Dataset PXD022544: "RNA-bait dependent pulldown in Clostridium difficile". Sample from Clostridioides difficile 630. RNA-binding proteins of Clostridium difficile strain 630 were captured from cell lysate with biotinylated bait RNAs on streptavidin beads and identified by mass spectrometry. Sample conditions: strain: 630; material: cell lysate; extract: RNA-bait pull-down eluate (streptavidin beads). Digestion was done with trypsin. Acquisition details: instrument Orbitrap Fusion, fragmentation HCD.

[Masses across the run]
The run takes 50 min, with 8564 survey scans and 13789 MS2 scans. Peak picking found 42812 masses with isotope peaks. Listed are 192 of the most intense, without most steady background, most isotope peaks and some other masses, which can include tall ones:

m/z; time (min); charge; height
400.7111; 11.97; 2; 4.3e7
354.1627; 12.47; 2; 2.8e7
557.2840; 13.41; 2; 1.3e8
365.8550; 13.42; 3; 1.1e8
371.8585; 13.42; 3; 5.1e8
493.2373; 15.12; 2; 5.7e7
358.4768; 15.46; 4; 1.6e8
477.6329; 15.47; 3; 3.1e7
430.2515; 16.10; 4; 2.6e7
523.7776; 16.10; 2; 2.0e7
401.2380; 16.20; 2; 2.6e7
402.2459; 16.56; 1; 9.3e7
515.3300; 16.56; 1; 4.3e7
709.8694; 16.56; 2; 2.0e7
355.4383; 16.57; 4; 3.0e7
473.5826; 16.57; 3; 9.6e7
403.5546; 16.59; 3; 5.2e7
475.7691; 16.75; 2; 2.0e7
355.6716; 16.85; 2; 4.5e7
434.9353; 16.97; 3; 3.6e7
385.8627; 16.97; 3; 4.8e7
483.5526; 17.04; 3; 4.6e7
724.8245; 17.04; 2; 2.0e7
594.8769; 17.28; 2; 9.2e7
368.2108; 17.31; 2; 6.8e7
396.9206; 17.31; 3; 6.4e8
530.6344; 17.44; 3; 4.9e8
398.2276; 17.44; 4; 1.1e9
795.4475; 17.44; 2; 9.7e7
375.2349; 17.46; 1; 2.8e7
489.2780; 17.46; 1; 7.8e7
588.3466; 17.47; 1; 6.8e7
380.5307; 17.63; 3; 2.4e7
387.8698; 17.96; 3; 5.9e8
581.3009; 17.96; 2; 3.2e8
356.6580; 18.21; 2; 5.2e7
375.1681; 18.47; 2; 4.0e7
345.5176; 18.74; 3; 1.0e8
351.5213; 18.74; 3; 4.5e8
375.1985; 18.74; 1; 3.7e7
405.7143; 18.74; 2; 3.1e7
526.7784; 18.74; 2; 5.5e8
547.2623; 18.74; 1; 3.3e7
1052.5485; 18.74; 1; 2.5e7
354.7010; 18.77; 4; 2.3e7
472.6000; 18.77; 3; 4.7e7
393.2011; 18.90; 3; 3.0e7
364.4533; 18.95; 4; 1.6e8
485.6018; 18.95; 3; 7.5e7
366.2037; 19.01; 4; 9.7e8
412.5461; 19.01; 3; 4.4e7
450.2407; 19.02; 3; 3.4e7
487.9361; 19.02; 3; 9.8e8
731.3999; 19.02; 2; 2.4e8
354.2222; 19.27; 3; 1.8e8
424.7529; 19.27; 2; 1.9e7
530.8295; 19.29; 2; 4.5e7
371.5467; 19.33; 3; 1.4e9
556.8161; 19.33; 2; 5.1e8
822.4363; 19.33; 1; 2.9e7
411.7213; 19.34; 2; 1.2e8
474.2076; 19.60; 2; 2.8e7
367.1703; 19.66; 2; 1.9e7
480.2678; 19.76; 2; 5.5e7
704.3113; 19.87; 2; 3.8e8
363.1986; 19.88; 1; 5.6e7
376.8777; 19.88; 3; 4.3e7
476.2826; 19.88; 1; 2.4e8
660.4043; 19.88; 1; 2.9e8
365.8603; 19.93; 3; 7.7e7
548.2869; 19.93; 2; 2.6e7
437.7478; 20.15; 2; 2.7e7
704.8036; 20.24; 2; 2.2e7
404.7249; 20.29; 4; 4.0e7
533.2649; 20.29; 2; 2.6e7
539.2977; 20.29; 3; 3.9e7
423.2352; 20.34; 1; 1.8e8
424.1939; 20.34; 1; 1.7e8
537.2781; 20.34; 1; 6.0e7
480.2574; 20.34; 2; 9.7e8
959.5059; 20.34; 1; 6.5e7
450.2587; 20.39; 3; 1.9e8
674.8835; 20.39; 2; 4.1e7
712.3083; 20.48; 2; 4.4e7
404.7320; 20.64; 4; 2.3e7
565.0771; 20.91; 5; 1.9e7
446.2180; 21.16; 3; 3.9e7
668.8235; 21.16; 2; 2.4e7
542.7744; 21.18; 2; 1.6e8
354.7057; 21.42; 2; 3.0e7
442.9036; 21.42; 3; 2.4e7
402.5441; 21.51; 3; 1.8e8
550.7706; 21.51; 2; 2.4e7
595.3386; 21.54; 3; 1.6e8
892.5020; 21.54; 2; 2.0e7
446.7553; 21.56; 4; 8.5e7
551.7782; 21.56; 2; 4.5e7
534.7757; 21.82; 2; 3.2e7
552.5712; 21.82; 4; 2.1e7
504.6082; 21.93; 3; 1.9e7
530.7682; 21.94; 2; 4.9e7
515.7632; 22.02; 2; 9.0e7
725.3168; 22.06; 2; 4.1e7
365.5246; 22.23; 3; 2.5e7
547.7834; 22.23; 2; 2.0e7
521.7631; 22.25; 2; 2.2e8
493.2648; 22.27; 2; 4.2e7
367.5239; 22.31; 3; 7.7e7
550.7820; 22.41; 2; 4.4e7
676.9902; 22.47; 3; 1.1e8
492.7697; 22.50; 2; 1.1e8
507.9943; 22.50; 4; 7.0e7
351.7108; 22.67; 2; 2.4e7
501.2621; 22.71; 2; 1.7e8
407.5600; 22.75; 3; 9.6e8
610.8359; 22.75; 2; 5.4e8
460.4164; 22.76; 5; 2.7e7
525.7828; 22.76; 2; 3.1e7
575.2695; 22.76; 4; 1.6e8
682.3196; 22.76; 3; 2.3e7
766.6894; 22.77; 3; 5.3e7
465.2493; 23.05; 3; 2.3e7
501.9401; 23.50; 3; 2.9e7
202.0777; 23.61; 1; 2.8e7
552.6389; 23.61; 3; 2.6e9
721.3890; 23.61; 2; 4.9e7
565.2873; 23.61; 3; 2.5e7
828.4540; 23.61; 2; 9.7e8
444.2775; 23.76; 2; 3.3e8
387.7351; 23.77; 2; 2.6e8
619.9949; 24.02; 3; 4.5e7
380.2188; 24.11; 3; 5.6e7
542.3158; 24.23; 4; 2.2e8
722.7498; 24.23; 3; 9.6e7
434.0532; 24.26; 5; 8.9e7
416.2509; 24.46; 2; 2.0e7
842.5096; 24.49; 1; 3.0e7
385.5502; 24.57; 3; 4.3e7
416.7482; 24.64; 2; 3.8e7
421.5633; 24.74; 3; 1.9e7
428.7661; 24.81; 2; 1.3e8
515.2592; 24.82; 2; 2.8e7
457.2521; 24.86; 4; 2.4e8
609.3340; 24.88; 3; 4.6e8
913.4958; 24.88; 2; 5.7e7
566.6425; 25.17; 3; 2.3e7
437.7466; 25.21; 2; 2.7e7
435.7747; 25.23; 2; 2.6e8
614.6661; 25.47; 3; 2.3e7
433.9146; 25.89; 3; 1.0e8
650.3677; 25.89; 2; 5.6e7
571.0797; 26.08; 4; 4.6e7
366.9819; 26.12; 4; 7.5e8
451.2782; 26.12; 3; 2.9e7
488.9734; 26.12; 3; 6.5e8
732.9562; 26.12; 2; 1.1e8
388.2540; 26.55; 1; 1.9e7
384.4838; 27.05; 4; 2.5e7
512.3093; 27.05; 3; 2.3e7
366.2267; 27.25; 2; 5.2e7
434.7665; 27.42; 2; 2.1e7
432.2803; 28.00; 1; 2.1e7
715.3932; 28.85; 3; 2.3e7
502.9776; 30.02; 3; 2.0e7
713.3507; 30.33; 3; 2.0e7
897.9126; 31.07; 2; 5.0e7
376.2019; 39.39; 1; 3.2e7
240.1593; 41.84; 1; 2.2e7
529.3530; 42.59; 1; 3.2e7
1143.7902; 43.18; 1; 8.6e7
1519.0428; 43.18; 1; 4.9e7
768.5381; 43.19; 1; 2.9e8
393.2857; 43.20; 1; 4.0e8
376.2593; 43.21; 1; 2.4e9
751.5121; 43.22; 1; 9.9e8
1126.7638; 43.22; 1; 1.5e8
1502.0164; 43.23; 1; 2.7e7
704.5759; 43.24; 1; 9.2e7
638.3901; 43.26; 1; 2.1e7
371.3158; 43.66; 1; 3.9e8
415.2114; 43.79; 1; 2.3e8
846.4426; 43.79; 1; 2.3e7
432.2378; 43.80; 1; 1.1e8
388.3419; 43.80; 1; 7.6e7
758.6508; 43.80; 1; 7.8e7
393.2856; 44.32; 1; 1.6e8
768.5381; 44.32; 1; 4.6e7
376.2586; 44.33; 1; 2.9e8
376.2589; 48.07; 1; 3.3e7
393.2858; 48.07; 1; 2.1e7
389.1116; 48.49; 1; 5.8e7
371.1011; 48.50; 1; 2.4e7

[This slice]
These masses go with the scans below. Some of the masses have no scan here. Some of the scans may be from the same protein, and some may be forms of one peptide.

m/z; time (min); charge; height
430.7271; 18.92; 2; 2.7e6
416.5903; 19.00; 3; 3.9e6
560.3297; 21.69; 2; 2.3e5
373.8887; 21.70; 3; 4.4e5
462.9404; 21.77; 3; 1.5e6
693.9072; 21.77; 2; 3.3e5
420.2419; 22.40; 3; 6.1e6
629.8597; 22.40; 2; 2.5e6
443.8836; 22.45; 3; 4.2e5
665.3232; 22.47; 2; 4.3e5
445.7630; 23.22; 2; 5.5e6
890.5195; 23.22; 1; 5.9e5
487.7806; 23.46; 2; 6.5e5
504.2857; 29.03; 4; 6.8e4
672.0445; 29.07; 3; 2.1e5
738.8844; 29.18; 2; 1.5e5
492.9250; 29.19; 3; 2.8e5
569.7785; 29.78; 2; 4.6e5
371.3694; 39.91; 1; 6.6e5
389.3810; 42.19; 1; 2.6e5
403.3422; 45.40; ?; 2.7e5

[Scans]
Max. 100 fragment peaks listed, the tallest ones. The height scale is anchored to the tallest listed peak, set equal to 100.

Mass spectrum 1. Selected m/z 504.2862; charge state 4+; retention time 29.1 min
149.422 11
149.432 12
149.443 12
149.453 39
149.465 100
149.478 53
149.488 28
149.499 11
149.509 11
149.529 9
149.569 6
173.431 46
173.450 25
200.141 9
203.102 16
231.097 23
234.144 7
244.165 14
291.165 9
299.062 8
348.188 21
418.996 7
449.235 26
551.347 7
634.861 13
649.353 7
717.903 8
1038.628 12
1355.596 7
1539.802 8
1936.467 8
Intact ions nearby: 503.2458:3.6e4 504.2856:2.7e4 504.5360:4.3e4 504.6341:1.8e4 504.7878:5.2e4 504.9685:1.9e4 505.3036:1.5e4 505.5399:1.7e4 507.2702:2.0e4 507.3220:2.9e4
Call: TEVDKLRLELAPSLTGGSK
Match probability: 90%
Assignments:
- y5, 449.235
- b2, 231.097
- y4, 348.188
- a2, 203.102
- b11²⁺, 634.861
- y3, 291.165
- b13-H2O²⁺, 717.903
- y7, 649.353
- y2, 234.144

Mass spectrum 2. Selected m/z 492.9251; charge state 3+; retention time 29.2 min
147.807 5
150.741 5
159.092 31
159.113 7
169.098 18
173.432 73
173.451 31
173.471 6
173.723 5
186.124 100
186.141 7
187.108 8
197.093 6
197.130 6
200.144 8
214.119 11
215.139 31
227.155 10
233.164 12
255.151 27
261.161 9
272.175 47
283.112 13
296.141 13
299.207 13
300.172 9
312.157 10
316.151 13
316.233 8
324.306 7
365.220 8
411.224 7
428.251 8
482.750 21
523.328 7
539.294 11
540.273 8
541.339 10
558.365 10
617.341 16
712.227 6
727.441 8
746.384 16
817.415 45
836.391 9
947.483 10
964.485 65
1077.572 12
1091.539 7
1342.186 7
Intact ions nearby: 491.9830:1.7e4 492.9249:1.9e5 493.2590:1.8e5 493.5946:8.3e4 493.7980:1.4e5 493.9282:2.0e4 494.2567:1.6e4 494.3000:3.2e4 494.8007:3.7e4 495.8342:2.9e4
Call: NVWIFAEQREGK
Match probability: 99%
Assignments:
- a2, 186.124
- y8, 964.485
- y7, 817.415
- W immonium, 159.092
- y8²⁺, 482.750
- y6, 746.384
- y5, 617.341
- y3-NH3, 316.151
- int(IF-CO), 233.164
- y9, 1077.572
- y9²⁺, 539.294
- b2, 214.119
- int(IF), 261.161
- y5-H2O²⁺, 300.172
- y2-NH3, 187.108
- b2-NH3, 197.093

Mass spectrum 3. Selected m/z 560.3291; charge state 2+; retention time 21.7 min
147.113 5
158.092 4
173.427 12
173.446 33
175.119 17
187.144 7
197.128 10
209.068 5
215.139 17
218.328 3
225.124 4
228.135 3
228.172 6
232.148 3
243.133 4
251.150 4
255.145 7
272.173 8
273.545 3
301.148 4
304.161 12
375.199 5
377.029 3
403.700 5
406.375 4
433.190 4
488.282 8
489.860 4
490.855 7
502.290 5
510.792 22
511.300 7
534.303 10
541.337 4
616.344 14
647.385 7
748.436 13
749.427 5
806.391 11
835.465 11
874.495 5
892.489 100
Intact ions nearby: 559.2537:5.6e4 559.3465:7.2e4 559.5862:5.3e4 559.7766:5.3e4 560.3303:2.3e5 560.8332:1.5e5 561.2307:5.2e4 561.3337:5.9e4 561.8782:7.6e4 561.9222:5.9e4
Call: VKGSTIYVPR
Match probability: 99%
Assignments:
- y8, 892.489
- y9²⁺, 510.792
- y1, 175.119
- int(TI), 215.139
- y6, 748.436
- y7, 835.465
- y4, 534.303
- int(VP), 197.128
- y2, 272.173
- int(TI-CO), 187.144
- y2-NH3, 255.145
- y5, 647.385
- b2, 228.172
- b7, 749.427
- y9-NH3²⁺, 502.290
- y8-H2O, 874.495
- y1-NH3, 158.092
- b5-H2O²⁺, 228.135

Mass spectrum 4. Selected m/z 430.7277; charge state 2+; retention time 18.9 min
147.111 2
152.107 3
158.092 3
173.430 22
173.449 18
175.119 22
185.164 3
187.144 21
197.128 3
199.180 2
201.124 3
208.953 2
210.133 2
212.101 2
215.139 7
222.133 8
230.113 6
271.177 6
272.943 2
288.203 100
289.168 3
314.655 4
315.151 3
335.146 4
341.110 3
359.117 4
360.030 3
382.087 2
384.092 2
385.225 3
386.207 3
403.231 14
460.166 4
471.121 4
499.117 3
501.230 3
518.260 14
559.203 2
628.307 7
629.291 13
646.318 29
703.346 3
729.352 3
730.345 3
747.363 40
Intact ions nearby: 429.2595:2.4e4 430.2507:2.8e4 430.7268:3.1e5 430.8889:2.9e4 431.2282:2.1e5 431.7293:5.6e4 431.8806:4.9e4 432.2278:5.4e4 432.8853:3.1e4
Call: ITQDDIR
Match probability: 99%
Assignments:
- y2, 288.203
- y6, 747.363
- y5, 646.318
- y1, 175.119
- a2, 187.144
- y3, 403.231
- y4, 518.260
- y5-NH3, 629.291
- b2, 215.139
- y5-H2O, 628.307
- int(TQ), 230.113
- y2-NH3, 271.177
- int(TQDD), 460.166
- y5-H2O²⁺, 314.655
- int(QDD), 359.117
- y4-NH3, 501.230
- b2-H2O, 197.128
- y6-NH3, 730.345
- y6-H2O, 729.352
- y5-NH3²⁺, 315.151
- y1-NH3, 158.092
- y3-NH3, 386.207
- y3-H2O, 385.225
- int(TQ-H2O), 212.101

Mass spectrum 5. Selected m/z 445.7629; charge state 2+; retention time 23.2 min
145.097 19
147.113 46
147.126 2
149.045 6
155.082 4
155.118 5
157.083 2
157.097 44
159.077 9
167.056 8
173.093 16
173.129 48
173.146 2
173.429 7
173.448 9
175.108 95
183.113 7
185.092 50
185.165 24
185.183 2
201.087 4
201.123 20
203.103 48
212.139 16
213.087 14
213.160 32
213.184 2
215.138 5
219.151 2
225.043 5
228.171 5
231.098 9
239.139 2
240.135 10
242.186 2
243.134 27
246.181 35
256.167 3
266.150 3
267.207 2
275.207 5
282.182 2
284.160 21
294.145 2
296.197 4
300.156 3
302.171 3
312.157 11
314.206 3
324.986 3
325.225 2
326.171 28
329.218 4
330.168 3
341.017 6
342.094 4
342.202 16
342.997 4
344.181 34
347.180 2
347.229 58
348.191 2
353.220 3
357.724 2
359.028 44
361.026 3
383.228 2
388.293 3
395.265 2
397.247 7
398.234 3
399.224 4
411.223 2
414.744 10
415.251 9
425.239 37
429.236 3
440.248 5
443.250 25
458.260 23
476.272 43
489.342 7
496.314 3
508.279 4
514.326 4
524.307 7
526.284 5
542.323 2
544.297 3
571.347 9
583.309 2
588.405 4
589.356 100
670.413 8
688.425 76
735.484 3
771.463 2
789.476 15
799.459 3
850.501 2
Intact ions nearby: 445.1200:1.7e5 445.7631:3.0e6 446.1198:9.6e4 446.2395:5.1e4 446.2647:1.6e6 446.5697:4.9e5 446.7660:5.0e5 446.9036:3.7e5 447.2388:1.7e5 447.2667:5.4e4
Call: TTVLETVK
Match probability: 99%
Assignments:
- y5, 589.356
- a2, 175.108
- y6, 688.425
- y3, 347.229
- b2-H2O, 185.092
- int(TV-CO), 173.129
- b2, 203.103
- y1, 147.113
- y4, 476.272
- y2, 246.181
- int(LET), 344.181
- int(VL), 213.160
- int(LET-H2O), 326.171
- int(LE), 243.134
- int(TVLE), 443.250
- int(VL-CO), 185.165
- y4-H2O, 458.260
- b3-H2O, 284.160
- int(TV), 201.123
- int(VLE), 342.202
- y7, 789.476
- int(ET-H2O), 213.087
- int(ETV-H2O), 312.157
- int(ET), 231.098
- b4, 415.251
- y5-H2O, 571.347
- y6-H2O, 670.413
- int(TV-H2O), 183.113
- b4-H2O, 397.247
- int(LE-CO), 215.138
- b5-H2O, 526.284
- y2-H2O, 228.171
- y3-H2O, 329.218
- int(TVL-H2O), 296.197
- int(TVL), 314.206
- int(ETV), 330.168
- b3, 302.171
- b5, 544.297
- y7-H2O, 771.463
Likely co-fragmented peptide: TAAENDFVTLKK, 3+, precursor 446.24. Ions: b2 173.093, y2 275.207, y3 388.293, y4 489.342, y5 588.405, y7 850.501

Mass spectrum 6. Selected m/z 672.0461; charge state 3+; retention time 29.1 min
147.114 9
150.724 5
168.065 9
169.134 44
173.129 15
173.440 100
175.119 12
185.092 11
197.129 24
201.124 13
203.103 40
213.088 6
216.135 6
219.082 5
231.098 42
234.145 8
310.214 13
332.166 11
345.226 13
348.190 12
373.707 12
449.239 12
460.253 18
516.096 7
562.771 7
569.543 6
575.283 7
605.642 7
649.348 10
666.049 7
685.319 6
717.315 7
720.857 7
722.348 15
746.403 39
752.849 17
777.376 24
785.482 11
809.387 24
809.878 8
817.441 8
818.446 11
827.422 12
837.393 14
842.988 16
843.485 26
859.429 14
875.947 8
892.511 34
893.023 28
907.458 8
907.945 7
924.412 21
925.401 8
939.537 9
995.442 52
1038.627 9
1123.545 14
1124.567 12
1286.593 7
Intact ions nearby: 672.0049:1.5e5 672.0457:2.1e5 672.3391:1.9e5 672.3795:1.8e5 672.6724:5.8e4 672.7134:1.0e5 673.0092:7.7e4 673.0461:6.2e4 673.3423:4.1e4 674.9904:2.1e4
The same neutral mass as scan 1, in a different charge state and at about the same time. Shared peaks include that scan's b2, y2, y4, y5 and y7.
Call: TEVDKLRLELAPSLTGGSK
Match probability: 99%
Assignments:
- b2, 231.098
- a2, 203.103
- y8, 746.403
- y17²⁺, 892.511
- y16²⁺ 13C, 843.485
- y16²⁺, 842.988
- y4, 348.190
- y5, 449.239
- y8²⁺, 373.707
- y15²⁺, 785.482
- y7, 649.348
- y1, 147.114
- y9, 817.441
- y2, 234.145
- prec-H2O³⁺, 666.049
- b2-H2O, 213.088
- y2-H2O, 216.135
Likely co-fragmented peptide: LSPVLAM[+15.9949]YKASDFDDAVR, 3+, precursor 672.00. Ions: y1 175.119, b2 201.124, y3 345.226, y4 460.253, y5 575.283, y6 722.348, y8 924.412, y9 995.442, y10 1123.545

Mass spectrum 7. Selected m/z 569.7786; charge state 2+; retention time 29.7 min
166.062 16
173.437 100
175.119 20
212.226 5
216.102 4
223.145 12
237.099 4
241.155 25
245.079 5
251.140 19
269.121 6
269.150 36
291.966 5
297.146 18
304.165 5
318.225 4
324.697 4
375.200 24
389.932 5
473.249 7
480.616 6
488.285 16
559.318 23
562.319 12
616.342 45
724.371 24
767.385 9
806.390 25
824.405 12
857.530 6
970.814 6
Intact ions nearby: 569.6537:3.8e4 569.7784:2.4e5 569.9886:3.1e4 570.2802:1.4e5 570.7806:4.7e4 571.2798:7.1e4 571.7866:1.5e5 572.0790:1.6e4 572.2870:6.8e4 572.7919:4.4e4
Call: no reliable match

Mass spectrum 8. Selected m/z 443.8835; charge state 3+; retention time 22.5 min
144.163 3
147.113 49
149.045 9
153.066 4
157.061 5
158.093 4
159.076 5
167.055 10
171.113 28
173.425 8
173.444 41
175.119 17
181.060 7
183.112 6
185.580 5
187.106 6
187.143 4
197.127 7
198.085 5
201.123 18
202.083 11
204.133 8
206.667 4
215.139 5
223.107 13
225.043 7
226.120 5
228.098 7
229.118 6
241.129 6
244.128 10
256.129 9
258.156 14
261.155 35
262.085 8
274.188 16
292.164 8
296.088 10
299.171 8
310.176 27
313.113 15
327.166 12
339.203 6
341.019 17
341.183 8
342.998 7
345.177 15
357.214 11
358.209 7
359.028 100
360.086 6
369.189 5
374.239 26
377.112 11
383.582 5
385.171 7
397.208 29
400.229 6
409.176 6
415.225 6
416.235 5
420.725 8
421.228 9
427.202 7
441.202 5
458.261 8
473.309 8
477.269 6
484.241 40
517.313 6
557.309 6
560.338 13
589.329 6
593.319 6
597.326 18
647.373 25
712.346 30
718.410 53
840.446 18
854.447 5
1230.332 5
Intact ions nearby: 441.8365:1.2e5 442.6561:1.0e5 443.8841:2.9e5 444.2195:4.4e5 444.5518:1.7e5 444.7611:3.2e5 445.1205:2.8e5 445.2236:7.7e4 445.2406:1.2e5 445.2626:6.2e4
Call: M[+15.9949]NDIKDLSSYK
Match probability: 99%
Assignments:
- y1, 147.113
- y4, 484.241
- y6, 712.346
- y3, 397.208
- y2, 310.176
- y7, 840.446
- y5, 597.326
- b3-CH4SO, 313.113
- b3, 377.112
- int(DIK), 357.214
- y7²⁺ 13C, 421.228
- b2, 262.085
- y7²⁺, 420.725
- y2-H2O, 292.164
- y8²⁺, 477.269
- b3-NH3, 360.086

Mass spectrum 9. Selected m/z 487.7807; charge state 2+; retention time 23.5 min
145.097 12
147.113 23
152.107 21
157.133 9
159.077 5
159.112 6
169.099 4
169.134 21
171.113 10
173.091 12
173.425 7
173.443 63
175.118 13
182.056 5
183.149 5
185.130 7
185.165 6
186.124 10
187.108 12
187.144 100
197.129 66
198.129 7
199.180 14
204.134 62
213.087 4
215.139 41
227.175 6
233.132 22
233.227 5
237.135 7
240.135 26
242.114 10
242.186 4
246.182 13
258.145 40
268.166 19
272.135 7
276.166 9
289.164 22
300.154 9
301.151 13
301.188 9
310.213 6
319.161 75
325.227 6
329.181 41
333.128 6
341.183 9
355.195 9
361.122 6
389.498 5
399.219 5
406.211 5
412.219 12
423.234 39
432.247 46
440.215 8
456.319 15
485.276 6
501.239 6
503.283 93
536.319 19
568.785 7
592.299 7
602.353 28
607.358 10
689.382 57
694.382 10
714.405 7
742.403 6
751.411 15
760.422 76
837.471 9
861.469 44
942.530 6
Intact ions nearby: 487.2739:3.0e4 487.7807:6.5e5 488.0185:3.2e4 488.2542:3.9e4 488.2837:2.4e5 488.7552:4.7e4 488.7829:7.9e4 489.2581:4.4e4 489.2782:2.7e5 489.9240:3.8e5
Call: LTASVAIDGK
Match probability: 99%
Assignments:
- a2, 187.144
- y5, 503.283
- y8, 760.422
- y3, 319.161
- b2-H2O, 197.129
- y2, 204.134
- y7, 689.382
- y4, 432.247
- y9, 861.469
- b2, 215.139
- int(ASVA), 329.181
- int(ASV), 258.145
- y6, 602.353
- int(ASV-H2O), 240.135
- y1, 147.113
- b3-H2O, 268.166
- y3-H2O, 301.151
- y2-NH3, 187.108
- int(TA), 173.091
- int(TA-CO), 145.097
- y2-H2O, 186.124
- int(VA), 171.113
- int(AI-CO), 157.133
- b4-H2O, 355.195
- int(AID), 300.154
- int(AI), 185.130
- y8-H2O, 742.403
- y5-H2O, 485.276
- int(AS), 159.077

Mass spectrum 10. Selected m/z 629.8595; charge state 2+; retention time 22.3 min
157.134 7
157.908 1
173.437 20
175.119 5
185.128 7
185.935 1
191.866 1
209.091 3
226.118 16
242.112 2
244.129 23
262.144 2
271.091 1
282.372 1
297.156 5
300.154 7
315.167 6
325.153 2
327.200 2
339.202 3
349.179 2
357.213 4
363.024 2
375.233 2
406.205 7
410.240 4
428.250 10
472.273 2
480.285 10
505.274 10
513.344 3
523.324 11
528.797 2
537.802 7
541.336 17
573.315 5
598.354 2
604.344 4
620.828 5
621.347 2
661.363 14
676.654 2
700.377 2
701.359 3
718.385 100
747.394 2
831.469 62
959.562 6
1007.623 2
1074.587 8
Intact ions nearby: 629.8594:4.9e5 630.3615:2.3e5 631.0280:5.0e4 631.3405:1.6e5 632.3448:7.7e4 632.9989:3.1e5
Call: LADKLGGVVGSSR
Match probability: 99%
Assignments:
- y8, 718.385
- y9, 831.469
- int(DK), 244.129
- b5, 541.336
- y7, 661.363
- b5-H2O, 523.324
- b4, 428.250
- y5, 505.274
- y10²⁺, 480.285
- y11, 1074.587
- b2, 185.128
- y4, 406.205
- a2, 157.134
- b3, 300.154
- y11²⁺, 537.802
- y10, 959.562
- int(ADK), 315.167
- y1, 175.119
- y12²⁺, 573.315
- y6, 604.344
- int(DKL), 357.213
- b4-H2O, 410.240
- y8-NH3, 701.359
- b6, 598.354
- int(LGGV), 327.200
- prec-NH3²⁺, 621.347
- y3, 349.179
- y11-H2O²⁺, 528.797
- y8-H2O, 700.377

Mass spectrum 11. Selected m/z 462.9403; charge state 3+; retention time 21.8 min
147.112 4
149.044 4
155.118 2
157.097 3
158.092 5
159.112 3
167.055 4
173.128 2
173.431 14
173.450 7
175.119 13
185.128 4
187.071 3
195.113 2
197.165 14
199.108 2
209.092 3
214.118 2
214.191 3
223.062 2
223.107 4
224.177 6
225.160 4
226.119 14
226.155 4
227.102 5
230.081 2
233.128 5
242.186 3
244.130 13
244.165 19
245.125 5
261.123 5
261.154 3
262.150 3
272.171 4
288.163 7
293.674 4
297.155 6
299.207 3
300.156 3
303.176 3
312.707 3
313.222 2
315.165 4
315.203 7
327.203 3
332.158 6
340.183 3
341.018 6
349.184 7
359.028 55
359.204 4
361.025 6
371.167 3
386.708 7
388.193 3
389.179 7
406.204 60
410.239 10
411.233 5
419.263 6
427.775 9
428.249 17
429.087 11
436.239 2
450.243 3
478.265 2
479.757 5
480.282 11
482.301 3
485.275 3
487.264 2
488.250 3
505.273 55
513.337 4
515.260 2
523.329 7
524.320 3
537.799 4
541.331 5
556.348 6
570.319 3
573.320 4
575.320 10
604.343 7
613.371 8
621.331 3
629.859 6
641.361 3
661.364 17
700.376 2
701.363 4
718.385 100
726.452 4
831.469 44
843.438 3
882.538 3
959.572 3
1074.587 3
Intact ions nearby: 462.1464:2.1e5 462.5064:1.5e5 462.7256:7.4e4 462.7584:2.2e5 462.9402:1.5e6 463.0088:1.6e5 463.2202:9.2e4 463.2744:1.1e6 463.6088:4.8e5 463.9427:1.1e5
Compared with scan 10, the neutral mass is about 128.09 Da heavier. Shared peaks include that scan's y7, y8, y9, y10, y10²⁺, y11, y11²⁺ and y12²⁺. Shifted by that mass: scan 10's b2 to 313.222 (b3 here), b3 to 428.249 (b4 here), b4 to 556.348 (b5 here), b6 to 726.452 (b7 here).
Call: KLADKLGGVVGSSR
Match probability: 99%
Assignments:
- y8, 718.385
- y4, 406.204
- y5, 505.273
- y9, 831.469
- y7, 661.364
- b4, 428.249
- y1, 175.119
- int(DK), 244.130
- y10²⁺, 480.282
- b4-H2O, 410.239
- y3, 349.184
- y6, 604.343
- y4-NH3, 389.179
- b2-H2O, 224.177
- y13²⁺, 629.859
- b5, 556.348
- y3-NH3, 332.158
- y1-NH3, 158.092
- y2-NH3, 245.125
- y11²⁺, 537.799
- b7, 726.452
- y6-H2O²⁺, 293.674
- y12²⁺, 573.320
- y8-NH3, 701.363
- b2-NH3, 225.160
- int(LA), 185.128
- int(ADK), 315.165
- y11, 1074.587
- y5-NH3, 488.250
- b2, 242.186
- int(KLG), 299.207
- int(LAD), 300.156
- a2, 214.191
- y10, 959.572
- y4-H2O, 388.193
- b9, 882.538
- int(LGGV), 327.203
- int(GV), 157.097
- int(AD), 187.071
- y2, 262.150
- b10-H2O²⁺, 482.301
- int(GGV), 214.118
- y5-H2O, 487.264
- y8-H2O, 700.376
- b3, 313.222

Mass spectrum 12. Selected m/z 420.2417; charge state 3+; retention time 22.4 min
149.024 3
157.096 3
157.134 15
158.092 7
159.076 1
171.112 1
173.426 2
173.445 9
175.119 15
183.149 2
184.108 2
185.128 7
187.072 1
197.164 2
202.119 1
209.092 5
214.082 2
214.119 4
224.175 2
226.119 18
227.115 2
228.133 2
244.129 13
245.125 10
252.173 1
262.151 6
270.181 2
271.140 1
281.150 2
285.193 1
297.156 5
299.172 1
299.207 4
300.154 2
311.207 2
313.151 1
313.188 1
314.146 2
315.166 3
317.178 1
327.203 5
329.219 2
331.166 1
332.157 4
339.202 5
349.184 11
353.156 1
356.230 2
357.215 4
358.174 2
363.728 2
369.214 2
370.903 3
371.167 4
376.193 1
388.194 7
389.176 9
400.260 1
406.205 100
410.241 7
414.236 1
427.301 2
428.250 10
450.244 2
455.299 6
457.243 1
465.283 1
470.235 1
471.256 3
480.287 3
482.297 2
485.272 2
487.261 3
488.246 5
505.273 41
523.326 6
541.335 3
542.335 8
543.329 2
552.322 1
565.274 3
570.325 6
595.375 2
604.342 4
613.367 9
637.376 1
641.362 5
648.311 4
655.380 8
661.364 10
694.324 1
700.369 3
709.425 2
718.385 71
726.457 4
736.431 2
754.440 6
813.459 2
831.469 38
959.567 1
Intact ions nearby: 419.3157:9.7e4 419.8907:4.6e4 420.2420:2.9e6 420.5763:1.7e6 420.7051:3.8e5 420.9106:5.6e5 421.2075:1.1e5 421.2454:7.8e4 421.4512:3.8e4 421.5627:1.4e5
The same neutral mass as scan 10, at another charge and at about the same time. Recurring here: scan 10's y4, y5, y6, y7, y8, y9, y10 and y10²⁺.
Call: LADKLGGVVGSSR
Match probability: 99%
Assignments:
- y4, 406.205
- y8, 718.385
- y5, 505.273
- y9, 831.469
- y1, 175.119
- a2, 157.134
- int(DK), 244.129
- y3, 349.184
- y7, 661.364
- y2-NH3, 245.125
- b4, 428.250
- y4-NH3, 389.176
- b7, 655.380
- b2, 185.128
- b4-H2O, 410.241
- y4-H2O, 388.194
- y1-NH3, 158.092
- b8, 754.440
- y2, 262.151
- b5-H2O, 523.326
- y5-NH3, 488.246
- int(LGGV), 327.203
- int(KLG), 299.207
- int(DKL), 357.215
- y6, 604.342
- int(GGV), 214.119
- y3-NH3, 332.157
- int(ADK), 315.166
- y10²⁺, 480.287
- y8-H2O, 700.369
- int(GV), 157.096
- b5, 541.335
- y5-H2O, 487.261
- int(KLGG), 356.230
- b8-H2O, 736.431
- int(LGG), 228.133
- b3, 300.154
- y9-H2O, 813.459
- b8-NH3²⁺, 369.214
- int(AD), 187.072
- int(LG), 171.112
- y10, 959.567
- prec-H2O³⁺, 414.236
- int(GGVV), 313.188
- int(AD-CO), 159.076

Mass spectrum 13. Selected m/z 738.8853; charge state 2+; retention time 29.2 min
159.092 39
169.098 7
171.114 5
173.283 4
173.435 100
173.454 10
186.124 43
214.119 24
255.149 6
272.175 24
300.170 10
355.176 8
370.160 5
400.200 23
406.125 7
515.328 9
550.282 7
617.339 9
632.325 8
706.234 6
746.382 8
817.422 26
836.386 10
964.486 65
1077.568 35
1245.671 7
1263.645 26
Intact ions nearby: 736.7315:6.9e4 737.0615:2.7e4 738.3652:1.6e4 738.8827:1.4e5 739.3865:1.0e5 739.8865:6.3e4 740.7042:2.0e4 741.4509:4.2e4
The same neutral mass as scan 2, in a different charge state and at about the same time. The peaks in common include that scan's b2, y5, y6, y7, y8 and y9.
Call: NVWIFAEQREGK
Match probability: 99%
Assignments:
- y8, 964.486
- a2, 186.124
- W immonium, 159.092
- y9, 1077.568
- y10, 1263.645
- y7, 817.422
- int(WI-CO), 272.175
- b2, 214.119
- b3, 400.200
- int(WI), 300.170
- y5, 617.339
- y10²⁺, 632.325
- y6, 746.382

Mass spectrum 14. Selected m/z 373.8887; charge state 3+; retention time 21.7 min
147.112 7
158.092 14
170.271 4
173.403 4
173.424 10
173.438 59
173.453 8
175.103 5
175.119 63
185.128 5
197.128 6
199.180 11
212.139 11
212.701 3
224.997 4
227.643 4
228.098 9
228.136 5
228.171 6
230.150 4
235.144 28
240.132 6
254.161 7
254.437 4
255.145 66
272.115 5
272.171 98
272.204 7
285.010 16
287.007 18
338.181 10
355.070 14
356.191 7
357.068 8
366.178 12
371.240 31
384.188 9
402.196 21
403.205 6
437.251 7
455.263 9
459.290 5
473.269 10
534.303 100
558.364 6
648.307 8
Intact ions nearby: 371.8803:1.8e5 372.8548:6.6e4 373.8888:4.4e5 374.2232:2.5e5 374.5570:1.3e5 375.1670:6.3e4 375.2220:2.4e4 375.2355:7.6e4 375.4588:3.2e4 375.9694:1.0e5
Same neutral mass as scan 3, at another charge and at about the same time. Recurring here: scan 3's b2, y1, y2 and y4.
Call: VKGSTIYVPR
Match probability: 99%
Assignments:
- y4, 534.303
- y2, 272.171
- y2-NH3, 255.145
- y1, 175.119
- y3, 371.240
- y1-NH3, 158.092
- b5, 473.269
- b5-H2O, 455.263
- y2-H2O, 254.161
- int(VP), 197.128
- b2, 228.171
- b5-H2O²⁺, 228.136

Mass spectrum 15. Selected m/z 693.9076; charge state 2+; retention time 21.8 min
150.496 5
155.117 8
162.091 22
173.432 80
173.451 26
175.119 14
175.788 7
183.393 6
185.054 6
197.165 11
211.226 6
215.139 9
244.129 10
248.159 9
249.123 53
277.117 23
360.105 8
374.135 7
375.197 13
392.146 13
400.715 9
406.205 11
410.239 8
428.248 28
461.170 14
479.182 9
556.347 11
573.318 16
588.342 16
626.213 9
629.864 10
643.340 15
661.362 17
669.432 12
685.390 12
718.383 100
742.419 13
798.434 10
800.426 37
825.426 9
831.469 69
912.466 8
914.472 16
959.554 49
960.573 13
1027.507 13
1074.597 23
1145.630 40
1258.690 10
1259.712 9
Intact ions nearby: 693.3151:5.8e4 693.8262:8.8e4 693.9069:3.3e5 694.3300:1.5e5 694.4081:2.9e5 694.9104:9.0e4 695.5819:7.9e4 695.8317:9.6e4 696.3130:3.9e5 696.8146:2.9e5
The same neutral mass as scan 11, in a different charge state and at about the same time. The peaks in common include that scan's y4, y7, y8, y9, y10, y11, y12²⁺ and y13²⁺.
Call: KLADKLGGVVGSSR
Match probability: 99%
Assignments:
- y8, 718.383
- y9, 831.469
- y10, 959.554
- y12, 1145.630
- b4, 428.248
- y11, 1074.597
- y7, 661.362
- y12²⁺, 573.318
- y7-H2O, 643.340
- y1, 175.119
- prec-NH3²⁺, 685.390
- b6, 669.432
- y4, 406.205
- b5, 556.347
- int(DK), 244.129
- y13, 1258.690
- y13²⁺, 629.864
- b4-H2O, 410.239

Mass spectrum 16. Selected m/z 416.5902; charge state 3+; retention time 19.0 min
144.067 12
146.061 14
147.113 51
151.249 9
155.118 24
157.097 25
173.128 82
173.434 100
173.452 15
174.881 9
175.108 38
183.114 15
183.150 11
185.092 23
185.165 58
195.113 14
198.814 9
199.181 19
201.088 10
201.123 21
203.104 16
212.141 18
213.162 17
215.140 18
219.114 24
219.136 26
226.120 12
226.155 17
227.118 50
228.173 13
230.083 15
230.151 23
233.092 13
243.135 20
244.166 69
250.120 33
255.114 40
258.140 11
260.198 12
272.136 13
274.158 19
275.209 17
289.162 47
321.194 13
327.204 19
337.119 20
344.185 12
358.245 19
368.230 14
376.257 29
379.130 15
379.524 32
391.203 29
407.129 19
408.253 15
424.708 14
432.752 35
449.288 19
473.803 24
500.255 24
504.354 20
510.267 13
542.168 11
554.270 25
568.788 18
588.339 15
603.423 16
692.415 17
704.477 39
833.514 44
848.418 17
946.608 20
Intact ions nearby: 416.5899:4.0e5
Against scan 5, this peptide measures about 357.24 Da heavier. Shared peaks include that scan's b2 and y1. Shifted by that mass: scan 5's y2 to 603.423 (y5 here), y3 to 704.477 (y6 here), y4 to 833.514 (y7 here), y5 to 946.608 (y8 here).
Call: TTVLETVKTKK
Match probability: 99%
Assignments:
- y4-NH3²⁺, 244.166
- y1, 147.113
- y7, 833.514
- y6, 704.477
- a2, 175.108
- y3, 376.257
- y8²⁺, 473.803
- b2-H2O, 185.092
- y4, 504.354
- y8, 946.608
- y3-H2O, 358.245
- y2, 275.209
- b2, 203.104
- y5, 603.423
- y7-H2O²⁺, 408.253
- int(LET), 344.185

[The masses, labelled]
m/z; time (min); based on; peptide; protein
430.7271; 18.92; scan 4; ITQDDIR; etfA1
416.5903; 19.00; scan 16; TTVLETVKTKK; etfA1
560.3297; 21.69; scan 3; VKGSTIYVPR; fliF
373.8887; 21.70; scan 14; VKGSTIYVPR; fliF
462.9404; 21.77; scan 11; KLADKLGGVVGSSR; etfA1
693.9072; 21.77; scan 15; KLADKLGGVVGSSR; etfA1
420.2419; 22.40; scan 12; LADKLGGVVGSSR; etfA1
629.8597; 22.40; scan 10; LADKLGGVVGSSR; etfA1
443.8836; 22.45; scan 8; M[+15.9949]NDIKDLSSYK; etfA1
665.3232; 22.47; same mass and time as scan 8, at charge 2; M[+15.9949]NDIKDLSSYK; etfA1
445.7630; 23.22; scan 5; TTVLETVK; etfA1
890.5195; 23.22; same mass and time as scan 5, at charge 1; TTVLETVK; etfA1
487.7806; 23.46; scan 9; LTASVAIDGK; fliF
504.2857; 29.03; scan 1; TEVDKLRLELAPSLTGGSK; fliF
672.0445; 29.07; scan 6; TEVDKLRLELAPSLTGGSK; fliF
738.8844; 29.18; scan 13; NVWIFAEQREGK; etfA1
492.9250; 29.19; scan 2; NVWIFAEQREGK; etfA1
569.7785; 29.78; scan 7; unknown; -
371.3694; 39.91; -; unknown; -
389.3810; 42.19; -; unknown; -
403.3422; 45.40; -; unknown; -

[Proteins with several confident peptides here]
- Scans 1, 3, 6, 9 and 14: 3 peptides of Flagellar M-ring protein (fliF, Q18CY4). These scans cover residues 82-110 and 364-373 of its 516 residues.
- Scans 2, 4, 5, 8, 10, 11, 12, 13, 15 and 16: 7 peptides of Alpha-subunit of electron transfer flavoprotein (etfA1, Q188I8). These scans cover residues 1-23, 193-210 and 239-252 of its 345 residues.